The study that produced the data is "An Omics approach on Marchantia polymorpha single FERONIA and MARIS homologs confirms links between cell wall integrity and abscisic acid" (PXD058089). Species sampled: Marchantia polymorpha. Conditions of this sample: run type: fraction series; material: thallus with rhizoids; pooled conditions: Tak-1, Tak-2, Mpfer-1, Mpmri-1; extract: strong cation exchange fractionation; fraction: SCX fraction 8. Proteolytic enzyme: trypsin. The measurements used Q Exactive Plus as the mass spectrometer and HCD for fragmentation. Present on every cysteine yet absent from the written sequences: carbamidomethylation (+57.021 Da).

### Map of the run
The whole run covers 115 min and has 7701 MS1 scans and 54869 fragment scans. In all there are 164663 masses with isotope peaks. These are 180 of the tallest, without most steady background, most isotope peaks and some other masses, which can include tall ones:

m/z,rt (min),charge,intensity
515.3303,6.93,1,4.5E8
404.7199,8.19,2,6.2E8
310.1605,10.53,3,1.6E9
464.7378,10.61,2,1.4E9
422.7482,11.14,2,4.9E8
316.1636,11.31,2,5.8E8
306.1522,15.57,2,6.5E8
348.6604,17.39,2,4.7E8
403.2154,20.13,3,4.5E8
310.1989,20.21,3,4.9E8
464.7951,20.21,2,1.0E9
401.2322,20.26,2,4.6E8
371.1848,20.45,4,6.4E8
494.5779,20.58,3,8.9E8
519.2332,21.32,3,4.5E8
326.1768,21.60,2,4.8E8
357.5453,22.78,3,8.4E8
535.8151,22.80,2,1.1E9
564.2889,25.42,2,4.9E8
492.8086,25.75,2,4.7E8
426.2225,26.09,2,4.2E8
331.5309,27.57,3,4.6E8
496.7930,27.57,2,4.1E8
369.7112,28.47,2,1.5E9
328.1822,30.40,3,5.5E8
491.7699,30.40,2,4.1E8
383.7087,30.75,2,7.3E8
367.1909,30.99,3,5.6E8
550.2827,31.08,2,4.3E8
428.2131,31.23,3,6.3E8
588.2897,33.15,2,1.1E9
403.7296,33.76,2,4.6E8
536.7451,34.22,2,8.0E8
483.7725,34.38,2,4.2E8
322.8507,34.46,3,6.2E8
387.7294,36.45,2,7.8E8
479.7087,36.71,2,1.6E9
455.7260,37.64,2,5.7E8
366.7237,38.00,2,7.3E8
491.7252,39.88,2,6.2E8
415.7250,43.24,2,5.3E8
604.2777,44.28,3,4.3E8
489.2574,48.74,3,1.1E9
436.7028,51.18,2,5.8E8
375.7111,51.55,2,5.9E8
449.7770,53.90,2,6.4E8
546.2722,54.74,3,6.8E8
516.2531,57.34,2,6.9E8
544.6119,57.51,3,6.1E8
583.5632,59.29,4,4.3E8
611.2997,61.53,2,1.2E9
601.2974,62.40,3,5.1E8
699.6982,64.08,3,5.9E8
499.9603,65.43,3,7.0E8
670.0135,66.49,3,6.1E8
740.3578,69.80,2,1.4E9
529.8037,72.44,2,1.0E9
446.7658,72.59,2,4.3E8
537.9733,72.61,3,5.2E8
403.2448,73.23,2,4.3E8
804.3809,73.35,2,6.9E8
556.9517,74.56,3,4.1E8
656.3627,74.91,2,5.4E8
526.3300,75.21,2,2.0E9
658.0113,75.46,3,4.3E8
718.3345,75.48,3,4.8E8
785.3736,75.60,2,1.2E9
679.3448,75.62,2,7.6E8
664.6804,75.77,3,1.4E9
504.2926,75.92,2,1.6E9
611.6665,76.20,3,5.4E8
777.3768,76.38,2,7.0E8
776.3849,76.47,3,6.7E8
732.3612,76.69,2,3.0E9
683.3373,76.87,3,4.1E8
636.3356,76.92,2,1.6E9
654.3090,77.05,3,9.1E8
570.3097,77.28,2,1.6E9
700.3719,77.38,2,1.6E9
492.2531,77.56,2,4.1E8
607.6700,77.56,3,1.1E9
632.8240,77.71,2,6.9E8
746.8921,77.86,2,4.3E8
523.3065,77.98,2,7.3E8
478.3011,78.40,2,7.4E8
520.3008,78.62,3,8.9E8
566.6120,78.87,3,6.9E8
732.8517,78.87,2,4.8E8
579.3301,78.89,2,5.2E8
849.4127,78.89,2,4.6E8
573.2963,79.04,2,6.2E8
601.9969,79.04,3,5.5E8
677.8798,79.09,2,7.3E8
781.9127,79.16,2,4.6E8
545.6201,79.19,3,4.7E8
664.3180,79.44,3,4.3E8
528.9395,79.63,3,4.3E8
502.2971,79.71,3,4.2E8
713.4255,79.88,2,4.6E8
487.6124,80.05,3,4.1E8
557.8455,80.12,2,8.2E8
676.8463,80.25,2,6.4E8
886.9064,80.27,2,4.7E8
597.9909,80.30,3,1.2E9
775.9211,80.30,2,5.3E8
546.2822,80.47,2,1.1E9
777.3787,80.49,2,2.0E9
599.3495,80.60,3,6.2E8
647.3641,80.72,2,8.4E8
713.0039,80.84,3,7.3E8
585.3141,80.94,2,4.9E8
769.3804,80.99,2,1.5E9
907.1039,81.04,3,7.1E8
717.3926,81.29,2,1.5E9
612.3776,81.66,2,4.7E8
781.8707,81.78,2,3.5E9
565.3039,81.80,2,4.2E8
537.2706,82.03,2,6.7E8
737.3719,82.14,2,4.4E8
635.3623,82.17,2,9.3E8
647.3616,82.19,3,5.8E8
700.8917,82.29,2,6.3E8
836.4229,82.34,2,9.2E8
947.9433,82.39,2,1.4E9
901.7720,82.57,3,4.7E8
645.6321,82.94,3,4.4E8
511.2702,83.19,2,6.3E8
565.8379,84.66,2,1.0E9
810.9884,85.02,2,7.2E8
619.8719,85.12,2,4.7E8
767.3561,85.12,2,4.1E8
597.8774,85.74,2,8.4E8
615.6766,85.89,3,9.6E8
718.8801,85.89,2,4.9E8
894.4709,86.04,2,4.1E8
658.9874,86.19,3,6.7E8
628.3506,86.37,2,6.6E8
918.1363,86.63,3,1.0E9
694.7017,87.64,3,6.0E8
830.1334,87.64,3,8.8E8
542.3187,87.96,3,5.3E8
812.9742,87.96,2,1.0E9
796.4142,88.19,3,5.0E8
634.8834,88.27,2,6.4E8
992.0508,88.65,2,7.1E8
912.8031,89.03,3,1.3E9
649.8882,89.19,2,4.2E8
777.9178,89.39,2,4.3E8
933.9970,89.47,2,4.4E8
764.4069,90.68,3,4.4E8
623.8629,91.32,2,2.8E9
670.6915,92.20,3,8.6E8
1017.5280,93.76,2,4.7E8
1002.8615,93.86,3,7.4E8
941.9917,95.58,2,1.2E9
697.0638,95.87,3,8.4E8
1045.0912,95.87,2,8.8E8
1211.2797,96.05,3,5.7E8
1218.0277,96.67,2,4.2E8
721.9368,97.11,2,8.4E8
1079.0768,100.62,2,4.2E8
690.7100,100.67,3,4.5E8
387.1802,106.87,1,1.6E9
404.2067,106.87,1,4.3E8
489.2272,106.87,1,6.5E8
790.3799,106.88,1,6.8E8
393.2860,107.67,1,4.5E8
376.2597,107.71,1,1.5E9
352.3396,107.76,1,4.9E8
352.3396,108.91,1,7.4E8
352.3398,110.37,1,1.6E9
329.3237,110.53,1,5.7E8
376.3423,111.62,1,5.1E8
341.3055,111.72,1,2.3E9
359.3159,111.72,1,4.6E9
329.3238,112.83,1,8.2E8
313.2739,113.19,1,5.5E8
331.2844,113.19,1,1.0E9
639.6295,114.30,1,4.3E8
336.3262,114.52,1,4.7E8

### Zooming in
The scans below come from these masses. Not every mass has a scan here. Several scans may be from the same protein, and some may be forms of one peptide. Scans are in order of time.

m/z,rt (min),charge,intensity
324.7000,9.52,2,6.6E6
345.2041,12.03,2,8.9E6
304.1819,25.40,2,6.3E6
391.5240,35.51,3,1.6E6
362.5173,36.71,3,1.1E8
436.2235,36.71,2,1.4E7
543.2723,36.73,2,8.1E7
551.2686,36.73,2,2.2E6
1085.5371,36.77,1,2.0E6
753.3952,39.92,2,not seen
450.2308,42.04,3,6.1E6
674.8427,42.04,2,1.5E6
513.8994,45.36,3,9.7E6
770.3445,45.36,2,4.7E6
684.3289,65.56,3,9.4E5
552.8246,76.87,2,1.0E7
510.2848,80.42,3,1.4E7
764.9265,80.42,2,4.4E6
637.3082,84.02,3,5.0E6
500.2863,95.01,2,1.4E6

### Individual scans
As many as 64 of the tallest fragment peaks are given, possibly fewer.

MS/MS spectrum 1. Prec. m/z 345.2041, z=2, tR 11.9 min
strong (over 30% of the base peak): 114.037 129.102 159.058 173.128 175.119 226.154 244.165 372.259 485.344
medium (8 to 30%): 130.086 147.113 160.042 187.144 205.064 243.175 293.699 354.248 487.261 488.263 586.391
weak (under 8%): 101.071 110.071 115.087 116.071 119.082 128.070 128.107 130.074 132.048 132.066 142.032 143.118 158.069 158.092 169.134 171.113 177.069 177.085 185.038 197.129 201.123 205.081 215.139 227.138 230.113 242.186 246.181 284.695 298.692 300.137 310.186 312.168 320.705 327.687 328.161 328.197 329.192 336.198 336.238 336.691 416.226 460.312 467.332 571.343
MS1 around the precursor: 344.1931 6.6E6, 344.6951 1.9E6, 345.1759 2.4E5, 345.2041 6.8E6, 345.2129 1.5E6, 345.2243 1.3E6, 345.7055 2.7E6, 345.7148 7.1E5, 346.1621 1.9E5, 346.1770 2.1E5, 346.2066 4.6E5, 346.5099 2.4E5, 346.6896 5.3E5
Fragment assignments: none
Possible sequences: no reliable match

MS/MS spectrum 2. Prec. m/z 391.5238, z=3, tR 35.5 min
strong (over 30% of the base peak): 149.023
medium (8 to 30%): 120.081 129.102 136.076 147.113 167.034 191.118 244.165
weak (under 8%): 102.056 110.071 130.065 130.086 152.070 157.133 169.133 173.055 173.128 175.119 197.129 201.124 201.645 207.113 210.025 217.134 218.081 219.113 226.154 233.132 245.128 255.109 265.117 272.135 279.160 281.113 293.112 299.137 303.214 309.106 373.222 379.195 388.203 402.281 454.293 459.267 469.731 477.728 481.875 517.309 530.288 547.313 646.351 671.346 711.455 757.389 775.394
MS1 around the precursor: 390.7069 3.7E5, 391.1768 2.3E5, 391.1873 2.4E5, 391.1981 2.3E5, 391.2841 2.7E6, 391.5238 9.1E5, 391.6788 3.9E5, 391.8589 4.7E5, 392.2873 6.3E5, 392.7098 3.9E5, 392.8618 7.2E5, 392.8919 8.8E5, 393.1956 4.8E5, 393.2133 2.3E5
Fragment assignments: imm. Y (136.076) | y6 (646.351) | y1 (175.119) | y7 (775.394) | y7-H2O(2+) (379.195) | a2 (299.137) | imm. E (102.056) | y7(2+) (388.203) | y7-H2O (757.389)
Possible sequences:
1. YYAEDLTAAR [more likely than not, 65%]

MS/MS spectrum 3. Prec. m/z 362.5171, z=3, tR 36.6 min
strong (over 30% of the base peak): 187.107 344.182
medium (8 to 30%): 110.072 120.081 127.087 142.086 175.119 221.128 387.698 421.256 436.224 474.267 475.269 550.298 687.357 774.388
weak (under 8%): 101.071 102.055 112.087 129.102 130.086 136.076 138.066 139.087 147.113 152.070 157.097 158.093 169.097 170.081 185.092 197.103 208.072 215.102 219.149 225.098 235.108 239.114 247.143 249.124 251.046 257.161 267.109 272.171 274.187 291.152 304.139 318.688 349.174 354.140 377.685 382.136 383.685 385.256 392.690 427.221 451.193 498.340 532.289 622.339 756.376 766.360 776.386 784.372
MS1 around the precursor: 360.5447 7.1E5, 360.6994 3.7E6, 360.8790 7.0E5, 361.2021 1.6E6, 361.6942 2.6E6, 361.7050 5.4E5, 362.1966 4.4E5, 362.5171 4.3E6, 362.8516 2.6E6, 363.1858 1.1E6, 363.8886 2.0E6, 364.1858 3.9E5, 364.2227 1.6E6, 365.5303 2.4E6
Fragment assignments: a2 (187.107) | y5(2+) (344.182) | y4 (550.298) | y6(2+) (387.698) | imm. H (110.072) | y7(2+) (436.224) | y6 (774.388) | y1 (175.119) | y5 (687.357) | y3 (421.256) | imm. F (120.081) | internal PS-CO (157.097) | b2 (215.102) | internal SH (225.098) | y7(3+) (291.152) | internal PS (185.092) | internal HE (267.109) | y2 (274.187) | y6-H2O (756.376) | y7-H2O(2+) (427.221) | internal SH-CO (197.103) | internal SHE (354.140) | y4-H2O (532.289) | imm. E (102.055) | y1-NH3 (158.093) | y2-NH3 (257.161) | internal PSHE (451.193) | internal FV-CO (219.149) | internal FV (247.143) | imm. R-NH3 (112.087) | internal HE-CO (239.114)
Possible sequences:
1. DVPSHEFVR [almost certain, 99%]

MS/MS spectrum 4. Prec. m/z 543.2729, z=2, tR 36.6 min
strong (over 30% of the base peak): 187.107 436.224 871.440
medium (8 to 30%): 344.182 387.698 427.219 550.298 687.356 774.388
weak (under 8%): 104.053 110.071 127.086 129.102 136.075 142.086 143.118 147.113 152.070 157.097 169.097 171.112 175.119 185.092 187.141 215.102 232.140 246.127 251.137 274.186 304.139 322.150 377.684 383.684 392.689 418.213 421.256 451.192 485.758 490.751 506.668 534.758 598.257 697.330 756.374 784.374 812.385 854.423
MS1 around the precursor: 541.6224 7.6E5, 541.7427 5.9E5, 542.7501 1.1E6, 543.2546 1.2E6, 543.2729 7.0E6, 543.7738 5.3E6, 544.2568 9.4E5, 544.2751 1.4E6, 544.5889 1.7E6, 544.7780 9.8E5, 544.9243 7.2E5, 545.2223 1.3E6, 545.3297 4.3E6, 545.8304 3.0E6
Same neutral mass as scan 3, at another charge and at about the same time. Shared peaks include scan 3's y2, y3, y4, y5, y5(2+), y6, y6(2+) and y7(2+).
Fragment assignments: y7(2+) (436.224) | a2 (187.107) | y7 (871.440) | y5(2+) (344.182) | y6 (774.388) | y6(2+) (387.698) | y4 (550.298) | y5 (687.356) | y7-H2O(2+) (427.219) | imm. H (110.071) | b2 (215.102) | y1 (175.119) | y8(2+) (485.758) | y3 (421.256) | internal PS (185.092) | internal PS-CO (157.097) | internal PSH-H2O (304.139) | internal PSHEFV (697.330) | internal PSHE (451.192) | internal PSH (322.150) | internal PSHEF (598.257) | y6-H2O (756.374) | prec-NH3(2+) (534.758) | y2 (274.186)
Possible sequences:
1. DVPSHEFVR [almost certain, 99%]

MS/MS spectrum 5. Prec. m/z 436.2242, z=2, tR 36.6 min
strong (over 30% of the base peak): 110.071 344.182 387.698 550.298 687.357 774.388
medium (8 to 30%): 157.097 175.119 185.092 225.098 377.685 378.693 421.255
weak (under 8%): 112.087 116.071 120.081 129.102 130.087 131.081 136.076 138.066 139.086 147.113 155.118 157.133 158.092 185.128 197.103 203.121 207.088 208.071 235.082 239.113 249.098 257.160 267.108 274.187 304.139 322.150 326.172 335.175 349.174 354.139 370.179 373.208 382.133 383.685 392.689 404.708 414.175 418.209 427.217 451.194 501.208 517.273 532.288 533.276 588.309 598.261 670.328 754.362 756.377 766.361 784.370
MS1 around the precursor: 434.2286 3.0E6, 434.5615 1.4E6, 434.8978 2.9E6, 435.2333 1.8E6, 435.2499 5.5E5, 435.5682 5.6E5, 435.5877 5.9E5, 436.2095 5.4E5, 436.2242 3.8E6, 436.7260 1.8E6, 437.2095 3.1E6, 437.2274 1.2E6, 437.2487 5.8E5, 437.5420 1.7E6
Relative to scan 3, this peptide measures about 214.10 Da lighter. The two peak together, so the shorter may have broken off the longer in the ion source. The peaks in common include scan 3's y1, y2, y3, y4, y5, y5(2+), y6 and y6(2+).
Fragment assignments: y5(2+) (344.182) | y4 (550.298) | y6 (774.388) | y6(2+) (387.698) | imm. H (110.071) | y5 (687.357) | y3 (421.255) | y1 (175.119) | a2 (157.097) | internal SH (225.098) | b2 (185.092) | y6-H2O(2+) (378.693) | internal HE (267.108) | prec-H2O(2+) (427.217) | y6-H2O (756.377) | b3-H2O (304.139) | y2 (274.187) | internal SHE (354.139) | y4-H2O (532.288) | internal SH-CO (197.103) | internal HE-H2O (249.098) | y1-NH3 (158.092) | internal HE-CO (239.113) | internal SH-H2O (207.088) | b4 (451.194) | imm. F (120.081) | b5 (598.261) | b3 (322.150) | y2-NH3 (257.160) | imm. R-NH3 (112.087) | y4-NH3 (533.276) | y5-NH3 (670.328) | internal SHEF (501.208) | y5-H2O(2+) (335.175) | internal HEF (414.175)
Possible sequences:
1. PSHEFVR [almost certain, 99%]

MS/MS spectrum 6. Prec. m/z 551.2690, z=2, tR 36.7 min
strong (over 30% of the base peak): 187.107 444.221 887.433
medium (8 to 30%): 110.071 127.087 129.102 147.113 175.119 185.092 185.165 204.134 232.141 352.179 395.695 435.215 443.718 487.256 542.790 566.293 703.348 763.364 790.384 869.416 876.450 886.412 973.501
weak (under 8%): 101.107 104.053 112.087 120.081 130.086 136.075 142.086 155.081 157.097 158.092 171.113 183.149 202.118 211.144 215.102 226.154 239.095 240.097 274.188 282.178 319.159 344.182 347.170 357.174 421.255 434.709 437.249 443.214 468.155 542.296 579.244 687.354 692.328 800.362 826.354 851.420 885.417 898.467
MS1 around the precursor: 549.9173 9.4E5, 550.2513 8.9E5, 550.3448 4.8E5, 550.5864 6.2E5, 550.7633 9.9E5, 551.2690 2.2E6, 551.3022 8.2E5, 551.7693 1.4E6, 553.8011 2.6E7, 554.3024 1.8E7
Fragment assignments: y7(2+) (444.221) | a2 (187.107) | y7 (887.433) | y6 (790.384) | y7-H2O(2+) (435.215) | y1 (175.119) | imm. H (110.071) | y5(2+) (352.179) | y6(2+) (395.695) | y5 (703.348) | internal PS (185.092) | b2 (215.102) | internal PS-CO (157.097) | imm. F (120.081) | y2 (274.188) | y1-NH3 (158.092) | y3 (421.255) | imm. R-NH3 (112.087)
Possible sequences:
1. DVPSH(ox)EFVR [about even, 40%]

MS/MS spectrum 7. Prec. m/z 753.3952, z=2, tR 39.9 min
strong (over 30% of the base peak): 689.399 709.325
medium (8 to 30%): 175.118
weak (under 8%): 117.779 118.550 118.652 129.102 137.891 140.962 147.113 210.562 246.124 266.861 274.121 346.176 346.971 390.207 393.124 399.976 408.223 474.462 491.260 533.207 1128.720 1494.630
Fragment assignments: none
Possible sequences: no peptide assigned

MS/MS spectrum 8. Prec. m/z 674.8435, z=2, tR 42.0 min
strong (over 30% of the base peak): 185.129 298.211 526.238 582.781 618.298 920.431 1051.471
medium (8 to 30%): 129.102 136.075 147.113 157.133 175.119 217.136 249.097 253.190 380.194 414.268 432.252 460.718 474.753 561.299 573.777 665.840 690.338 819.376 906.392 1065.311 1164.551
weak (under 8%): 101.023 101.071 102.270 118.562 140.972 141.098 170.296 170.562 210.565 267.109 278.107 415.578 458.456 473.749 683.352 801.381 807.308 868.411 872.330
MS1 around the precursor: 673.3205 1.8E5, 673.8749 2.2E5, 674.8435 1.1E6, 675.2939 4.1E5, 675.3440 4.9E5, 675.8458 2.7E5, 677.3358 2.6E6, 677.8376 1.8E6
Fragment assignments: y7 (920.431) | y8 (1051.471) | y9(2+) (582.781) | b3 (298.211) | b2 (185.129) | y10(2+) (618.298) | y8(2+) (526.238) | a2 (157.133) | y9 (1164.551) | y6 (819.376) | y5 (690.338) | y1-H2O (129.102) | y9-H2O(2+) (573.777) | y7(2+) (460.718) | prec-H2O(2+) (665.840) | y1 (147.113) | y4 (561.299) | y3 (432.252)
Possible sequences:
1. LALMTEEEREK [almost certain, 99%]

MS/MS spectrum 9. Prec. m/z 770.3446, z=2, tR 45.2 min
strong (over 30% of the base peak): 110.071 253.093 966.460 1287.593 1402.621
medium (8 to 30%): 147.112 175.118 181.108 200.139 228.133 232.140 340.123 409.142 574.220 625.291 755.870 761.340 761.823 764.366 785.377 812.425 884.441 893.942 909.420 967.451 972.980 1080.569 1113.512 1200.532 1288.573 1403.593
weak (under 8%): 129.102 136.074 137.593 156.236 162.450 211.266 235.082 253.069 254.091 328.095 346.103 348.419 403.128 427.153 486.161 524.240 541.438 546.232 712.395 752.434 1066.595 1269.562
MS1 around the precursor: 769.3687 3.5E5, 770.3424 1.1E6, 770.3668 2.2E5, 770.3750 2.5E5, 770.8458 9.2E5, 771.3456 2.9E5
Fragment assignments: imm. H (110.071) | b2 (253.093) | y12 (1287.593) | y13 (1402.621) | y9 (966.460) | prec-H2O(2+) (761.340) | y2 (232.140) | prec-NH3(2+) (761.823) | y10 (1113.512) | b3 (340.123) | y5 (625.291) | y8 (909.420) | b4-H2O (409.142) | y1 (175.118) | internal NI-CO (200.139) | internal NI (228.133) | b5 (574.220) | y12-H2O (1269.562) | b4 (427.153) | y4 (524.240) | b2-H2O (235.082) | imm. Y (136.074) | a5 (546.232)
Possible sequences:
1. HDSSFGGNITYEGR [almost certain, 99%]

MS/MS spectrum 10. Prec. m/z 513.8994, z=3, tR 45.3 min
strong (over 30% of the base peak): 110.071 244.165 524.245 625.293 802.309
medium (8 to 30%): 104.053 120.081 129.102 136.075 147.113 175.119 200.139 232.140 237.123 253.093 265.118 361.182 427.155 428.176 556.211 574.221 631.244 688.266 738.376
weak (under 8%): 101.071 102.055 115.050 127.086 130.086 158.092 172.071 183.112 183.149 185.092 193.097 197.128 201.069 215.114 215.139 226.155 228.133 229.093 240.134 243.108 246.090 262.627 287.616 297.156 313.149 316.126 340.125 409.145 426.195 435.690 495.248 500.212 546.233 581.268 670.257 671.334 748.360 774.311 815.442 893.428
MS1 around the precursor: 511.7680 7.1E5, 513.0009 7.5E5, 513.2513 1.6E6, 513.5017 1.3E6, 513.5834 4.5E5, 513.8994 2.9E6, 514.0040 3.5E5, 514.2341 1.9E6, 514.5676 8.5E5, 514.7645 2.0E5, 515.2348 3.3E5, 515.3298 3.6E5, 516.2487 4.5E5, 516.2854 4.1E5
The same neutral mass as scan 9, at another charge and at about the same time. Shared peaks include scan 9's b2, b3, b4, b5, y1, y2, y4 and y5.
Fragment assignments: y5 (625.293) | y4 (524.245) | b8 (802.309) | imm. H (110.071) | y2 (232.140) | imm. Y (136.075) | imm. F (120.081) | internal NI-CO (200.139) | b7 (688.266) | b2 (253.093) | y3 (361.182) | y1 (175.119) | b4 (427.155) | internal TY-CO (237.123) | y6 (738.376) | b6 (631.244) | b5 (574.221) | internal TY (265.118) | b5-H2O (556.211) | b4-H2O (409.145) | b6(2+) (316.126) | internal GN (172.071) | b10-NH3(2+) (500.212) | internal GGN (229.093) | internal GG (115.050) | a8 (774.311) | internal NI (228.133) | y5(2+) (313.149) | a5 (546.233) | b3 (340.125) | imm. E (102.055) | b5(2+) (287.616) | internal IT-H2O (197.128) | y1-NH3 (158.092) | y4(2+) (262.627) | internal IT (215.139) | y2-NH3 (215.114) | b7-H2O (670.257)
Possible sequences:
1. HDSSFGGNITYEGR [almost certain, 99%]

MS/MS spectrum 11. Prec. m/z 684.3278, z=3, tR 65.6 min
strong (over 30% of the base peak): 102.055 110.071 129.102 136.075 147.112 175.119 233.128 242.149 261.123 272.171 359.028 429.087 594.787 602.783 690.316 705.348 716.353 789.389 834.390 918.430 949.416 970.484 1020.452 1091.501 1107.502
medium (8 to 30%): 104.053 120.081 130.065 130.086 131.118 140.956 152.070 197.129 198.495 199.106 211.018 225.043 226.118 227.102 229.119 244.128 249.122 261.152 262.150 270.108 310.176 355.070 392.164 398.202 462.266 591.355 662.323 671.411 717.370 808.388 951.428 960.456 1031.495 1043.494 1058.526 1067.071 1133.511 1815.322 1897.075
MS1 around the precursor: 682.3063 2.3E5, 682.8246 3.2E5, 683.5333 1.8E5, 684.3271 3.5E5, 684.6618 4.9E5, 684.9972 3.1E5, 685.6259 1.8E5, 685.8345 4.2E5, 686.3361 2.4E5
Fragment assignments: b8 (918.430) | y8 (949.416) | y1 (175.119) | b6 (690.316) | b7 (789.389) | imm. E (102.055) | y9 (1020.452) | y7 (834.390) | y6 (705.348) | imm. M (104.053) | b2-NH3(2+) (120.081) | y4 (462.266) | a6 (662.323) | y2 (262.150)
Possible sequences:
1. VRDSTMVELADENESLSR [almost certain, 99%]

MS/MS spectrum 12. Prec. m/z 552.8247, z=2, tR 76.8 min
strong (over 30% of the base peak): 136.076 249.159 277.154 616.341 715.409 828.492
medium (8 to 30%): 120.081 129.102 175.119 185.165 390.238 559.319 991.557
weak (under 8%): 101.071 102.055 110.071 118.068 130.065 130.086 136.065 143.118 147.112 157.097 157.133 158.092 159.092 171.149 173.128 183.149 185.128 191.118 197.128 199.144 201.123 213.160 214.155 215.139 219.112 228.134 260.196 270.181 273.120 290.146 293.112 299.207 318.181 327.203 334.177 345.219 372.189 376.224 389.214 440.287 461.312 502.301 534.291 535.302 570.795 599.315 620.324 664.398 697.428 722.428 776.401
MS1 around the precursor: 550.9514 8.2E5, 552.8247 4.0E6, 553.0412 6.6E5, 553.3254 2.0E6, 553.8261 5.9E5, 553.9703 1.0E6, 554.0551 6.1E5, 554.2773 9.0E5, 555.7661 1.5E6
Fragment assignments: b2 (277.154) | a2 (249.159) | y7 (715.409) | y6 (616.341) | y8 (828.492) | imm. Y (136.076) | y1 (175.119) | b3 (390.238) | y9 (991.557) | internal IV-CO (185.165) | y5 (559.319) | internal VG-CO (129.102) | internal IV (213.160) | internal IVGG (327.203) | y3 (389.214) | internal GGL (228.134) | y4 (502.301) | y2-NH3 (273.120) | y6-NH3 (599.315) | internal YIV (376.224) | internal IVG (270.181) | y3-NH3 (372.189) | y2 (290.146) | internal VG (157.097) | y1-NH3 (158.092)
Possible sequences:
1. IYIVGGLVDR [almost certain, 99%]

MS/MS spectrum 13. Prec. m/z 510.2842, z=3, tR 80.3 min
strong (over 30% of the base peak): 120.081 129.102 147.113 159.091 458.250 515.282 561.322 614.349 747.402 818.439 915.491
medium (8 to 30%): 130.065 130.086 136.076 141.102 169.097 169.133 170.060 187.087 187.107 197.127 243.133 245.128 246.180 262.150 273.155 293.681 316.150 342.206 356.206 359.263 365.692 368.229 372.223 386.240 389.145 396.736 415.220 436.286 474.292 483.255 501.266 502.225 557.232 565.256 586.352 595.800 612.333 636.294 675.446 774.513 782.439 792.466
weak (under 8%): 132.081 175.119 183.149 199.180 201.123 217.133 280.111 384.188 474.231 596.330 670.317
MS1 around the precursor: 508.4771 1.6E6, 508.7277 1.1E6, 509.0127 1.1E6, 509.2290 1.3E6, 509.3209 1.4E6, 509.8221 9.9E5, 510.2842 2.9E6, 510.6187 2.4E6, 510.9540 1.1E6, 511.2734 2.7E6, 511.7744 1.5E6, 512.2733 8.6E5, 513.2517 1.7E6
Fragment assignments: imm. W (159.091) | b6 (614.349) | y6 (747.402) | b5 (515.282) | y8(2+) (458.250) | y7 (818.439) | y5 (561.322) | y1-H2O (129.102) | y1 (147.113) | y8 (915.491) | internal PA-CO (141.102) | internal PA (169.097) | internal SDL (316.150) | y6-NH3(2+) (365.692) | y1-NH3 (130.086) | b8 (782.439) | internal WSD (389.145) | b4-H2O (368.229) | b3 (273.155) | b7(2+) (356.206) | y3 (359.263) | b4 (386.240) | internal VP-CO (169.133) | y2 (246.180) | y4 (474.292) | internal PAWSD (557.232) | a6 (586.352) | internal VP (197.127) | internal SDLV (415.220) | internal WSDL (502.225) | internal IE (243.133) | internal PAWSDL (670.317)
Possible sequences:
1. SGKIEVPAWSDLVK [almost certain, 99%]

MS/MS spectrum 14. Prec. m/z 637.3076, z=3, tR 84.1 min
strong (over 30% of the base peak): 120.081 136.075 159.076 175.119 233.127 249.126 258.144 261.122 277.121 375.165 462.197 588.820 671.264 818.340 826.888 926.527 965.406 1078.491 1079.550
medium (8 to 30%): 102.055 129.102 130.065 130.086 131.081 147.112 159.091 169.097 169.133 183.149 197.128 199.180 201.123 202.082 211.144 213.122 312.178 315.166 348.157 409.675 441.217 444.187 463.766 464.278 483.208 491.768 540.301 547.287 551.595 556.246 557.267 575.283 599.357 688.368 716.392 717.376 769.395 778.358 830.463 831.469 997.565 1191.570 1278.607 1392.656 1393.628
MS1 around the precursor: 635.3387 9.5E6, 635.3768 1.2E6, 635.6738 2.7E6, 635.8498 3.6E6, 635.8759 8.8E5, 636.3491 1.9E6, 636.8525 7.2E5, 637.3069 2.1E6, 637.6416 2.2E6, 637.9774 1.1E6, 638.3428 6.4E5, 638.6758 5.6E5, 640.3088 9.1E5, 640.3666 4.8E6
Fragment assignments: imm. F (120.081) | y8 (1078.491) | b2 (159.076) | y7 (965.406) | y6 (818.340) | internal PY-CO (233.127) | internal PYN (375.165) | imm. Y (136.075) | y5 (671.264) | y1 (175.119) | internal PYNS (462.197) | y13(2+) (826.888) | internal PY (261.122) | b3 (258.144) | y2 (312.178) | y4 (556.246) | internal PYNSI (575.283) | internal VP-CO (169.133) | y3 (441.217) | internal PYNSIL (688.368) | y11 (1392.656) | y13(3+) (551.595) | imm. E (102.055) | y10 (1278.607) | y6(2+) (409.675) | internal VP (197.128) | y9 (1191.570) | internal NSI (315.166) | internal SI (201.123) | internal NS (202.082) | a2 (131.081) | y7(2+) (483.208) | y12(2+) (778.358)
Possible sequences:
1. TGVPYNSILFFDDEHR [almost certain, 99%]

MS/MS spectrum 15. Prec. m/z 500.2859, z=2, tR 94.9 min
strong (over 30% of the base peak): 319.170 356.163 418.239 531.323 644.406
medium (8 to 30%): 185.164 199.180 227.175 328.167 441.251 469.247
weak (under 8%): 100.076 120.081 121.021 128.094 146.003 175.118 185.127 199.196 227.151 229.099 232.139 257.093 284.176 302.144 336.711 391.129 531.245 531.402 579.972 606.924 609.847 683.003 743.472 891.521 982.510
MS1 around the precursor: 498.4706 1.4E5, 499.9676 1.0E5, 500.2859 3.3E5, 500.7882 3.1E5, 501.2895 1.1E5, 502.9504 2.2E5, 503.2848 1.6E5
Fragment assignments: none
Possible sequences: unassigned

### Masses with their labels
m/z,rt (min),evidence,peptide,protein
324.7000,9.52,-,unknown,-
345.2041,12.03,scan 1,unknown,-
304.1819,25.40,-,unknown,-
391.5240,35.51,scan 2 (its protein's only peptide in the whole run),YYAEDLTAAR (uncertain),"MalT-like TPR region domain-containing protein (A0A176W8H1), if the peptide is right (rests on one peptide)"
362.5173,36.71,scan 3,DVPSHEFVR,40S ribosomal protein S19 (A0A176W0F6)
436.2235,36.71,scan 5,PSHEFVR,40S ribosomal protein S19 (A0A176W0F6)
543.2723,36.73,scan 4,DVPSHEFVR,40S ribosomal protein S19 (A0A176W0F6)
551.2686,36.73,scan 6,DVPSH(ox)EFVR (only a guess),"40S ribosomal protein S19 (A0A176W0F6), if the peptide is right"
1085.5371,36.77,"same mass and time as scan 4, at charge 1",DVPSHEFVR,40S ribosomal protein S19 (A0A176W0F6)
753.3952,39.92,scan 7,unknown,-
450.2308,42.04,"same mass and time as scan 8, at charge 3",LALMTEEEREK,tRNA (guanine(9)-N(1))-methyltransferase (A0A176WGK1)
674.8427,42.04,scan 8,LALMTEEEREK,tRNA (guanine(9)-N(1))-methyltransferase (A0A176WGK1)
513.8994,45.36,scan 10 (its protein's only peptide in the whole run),HDSSFGGNITYEGR,AT-hook motif nuclear-localized protein (A0A2R6W549) (rests on one peptide)
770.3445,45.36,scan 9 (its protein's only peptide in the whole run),HDSSFGGNITYEGR,AT-hook motif nuclear-localized protein (A0A2R6W549) (rests on one peptide)
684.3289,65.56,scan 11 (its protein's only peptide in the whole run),VRDSTMVELADENESLSR,Uncharacterized protein (A0A176VVB9) (rests on one peptide)
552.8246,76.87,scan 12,IYIVGGLVDR,tRNA (guanine(9)-N(1))-methyltransferase (A0A176WGK1)
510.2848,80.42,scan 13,SGKIEVPAWSDLVK,40S ribosomal protein S19 (A0A176W0F6)
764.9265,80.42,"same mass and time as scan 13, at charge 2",SGKIEVPAWSDLVK,40S ribosomal protein S19 (A0A176W0F6)
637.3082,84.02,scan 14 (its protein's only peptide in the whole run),TGVPYNSILFFDDEHR,Magnesium-dependent phosphatase-1 (A0A2R6X1I2) (rests on one peptide)
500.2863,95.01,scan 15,unknown,-

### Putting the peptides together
- Scans 3, 4, 5 and 13: 3 peptides of 40S ribosomal protein S19 (AXG93_1712s1130, A0A176W0F6). These scans cover residues 10-18 and 27-40 of its 149 residues. Scan 6 may belong here too.
- Scans 8 and 12: 2 peptides of tRNA (guanine(9)-N(1))-methyltransferase (AXG93_1962s1330, A0A176WGK1). These scans cover residues 149-159 and 291-300 of its 383 residues.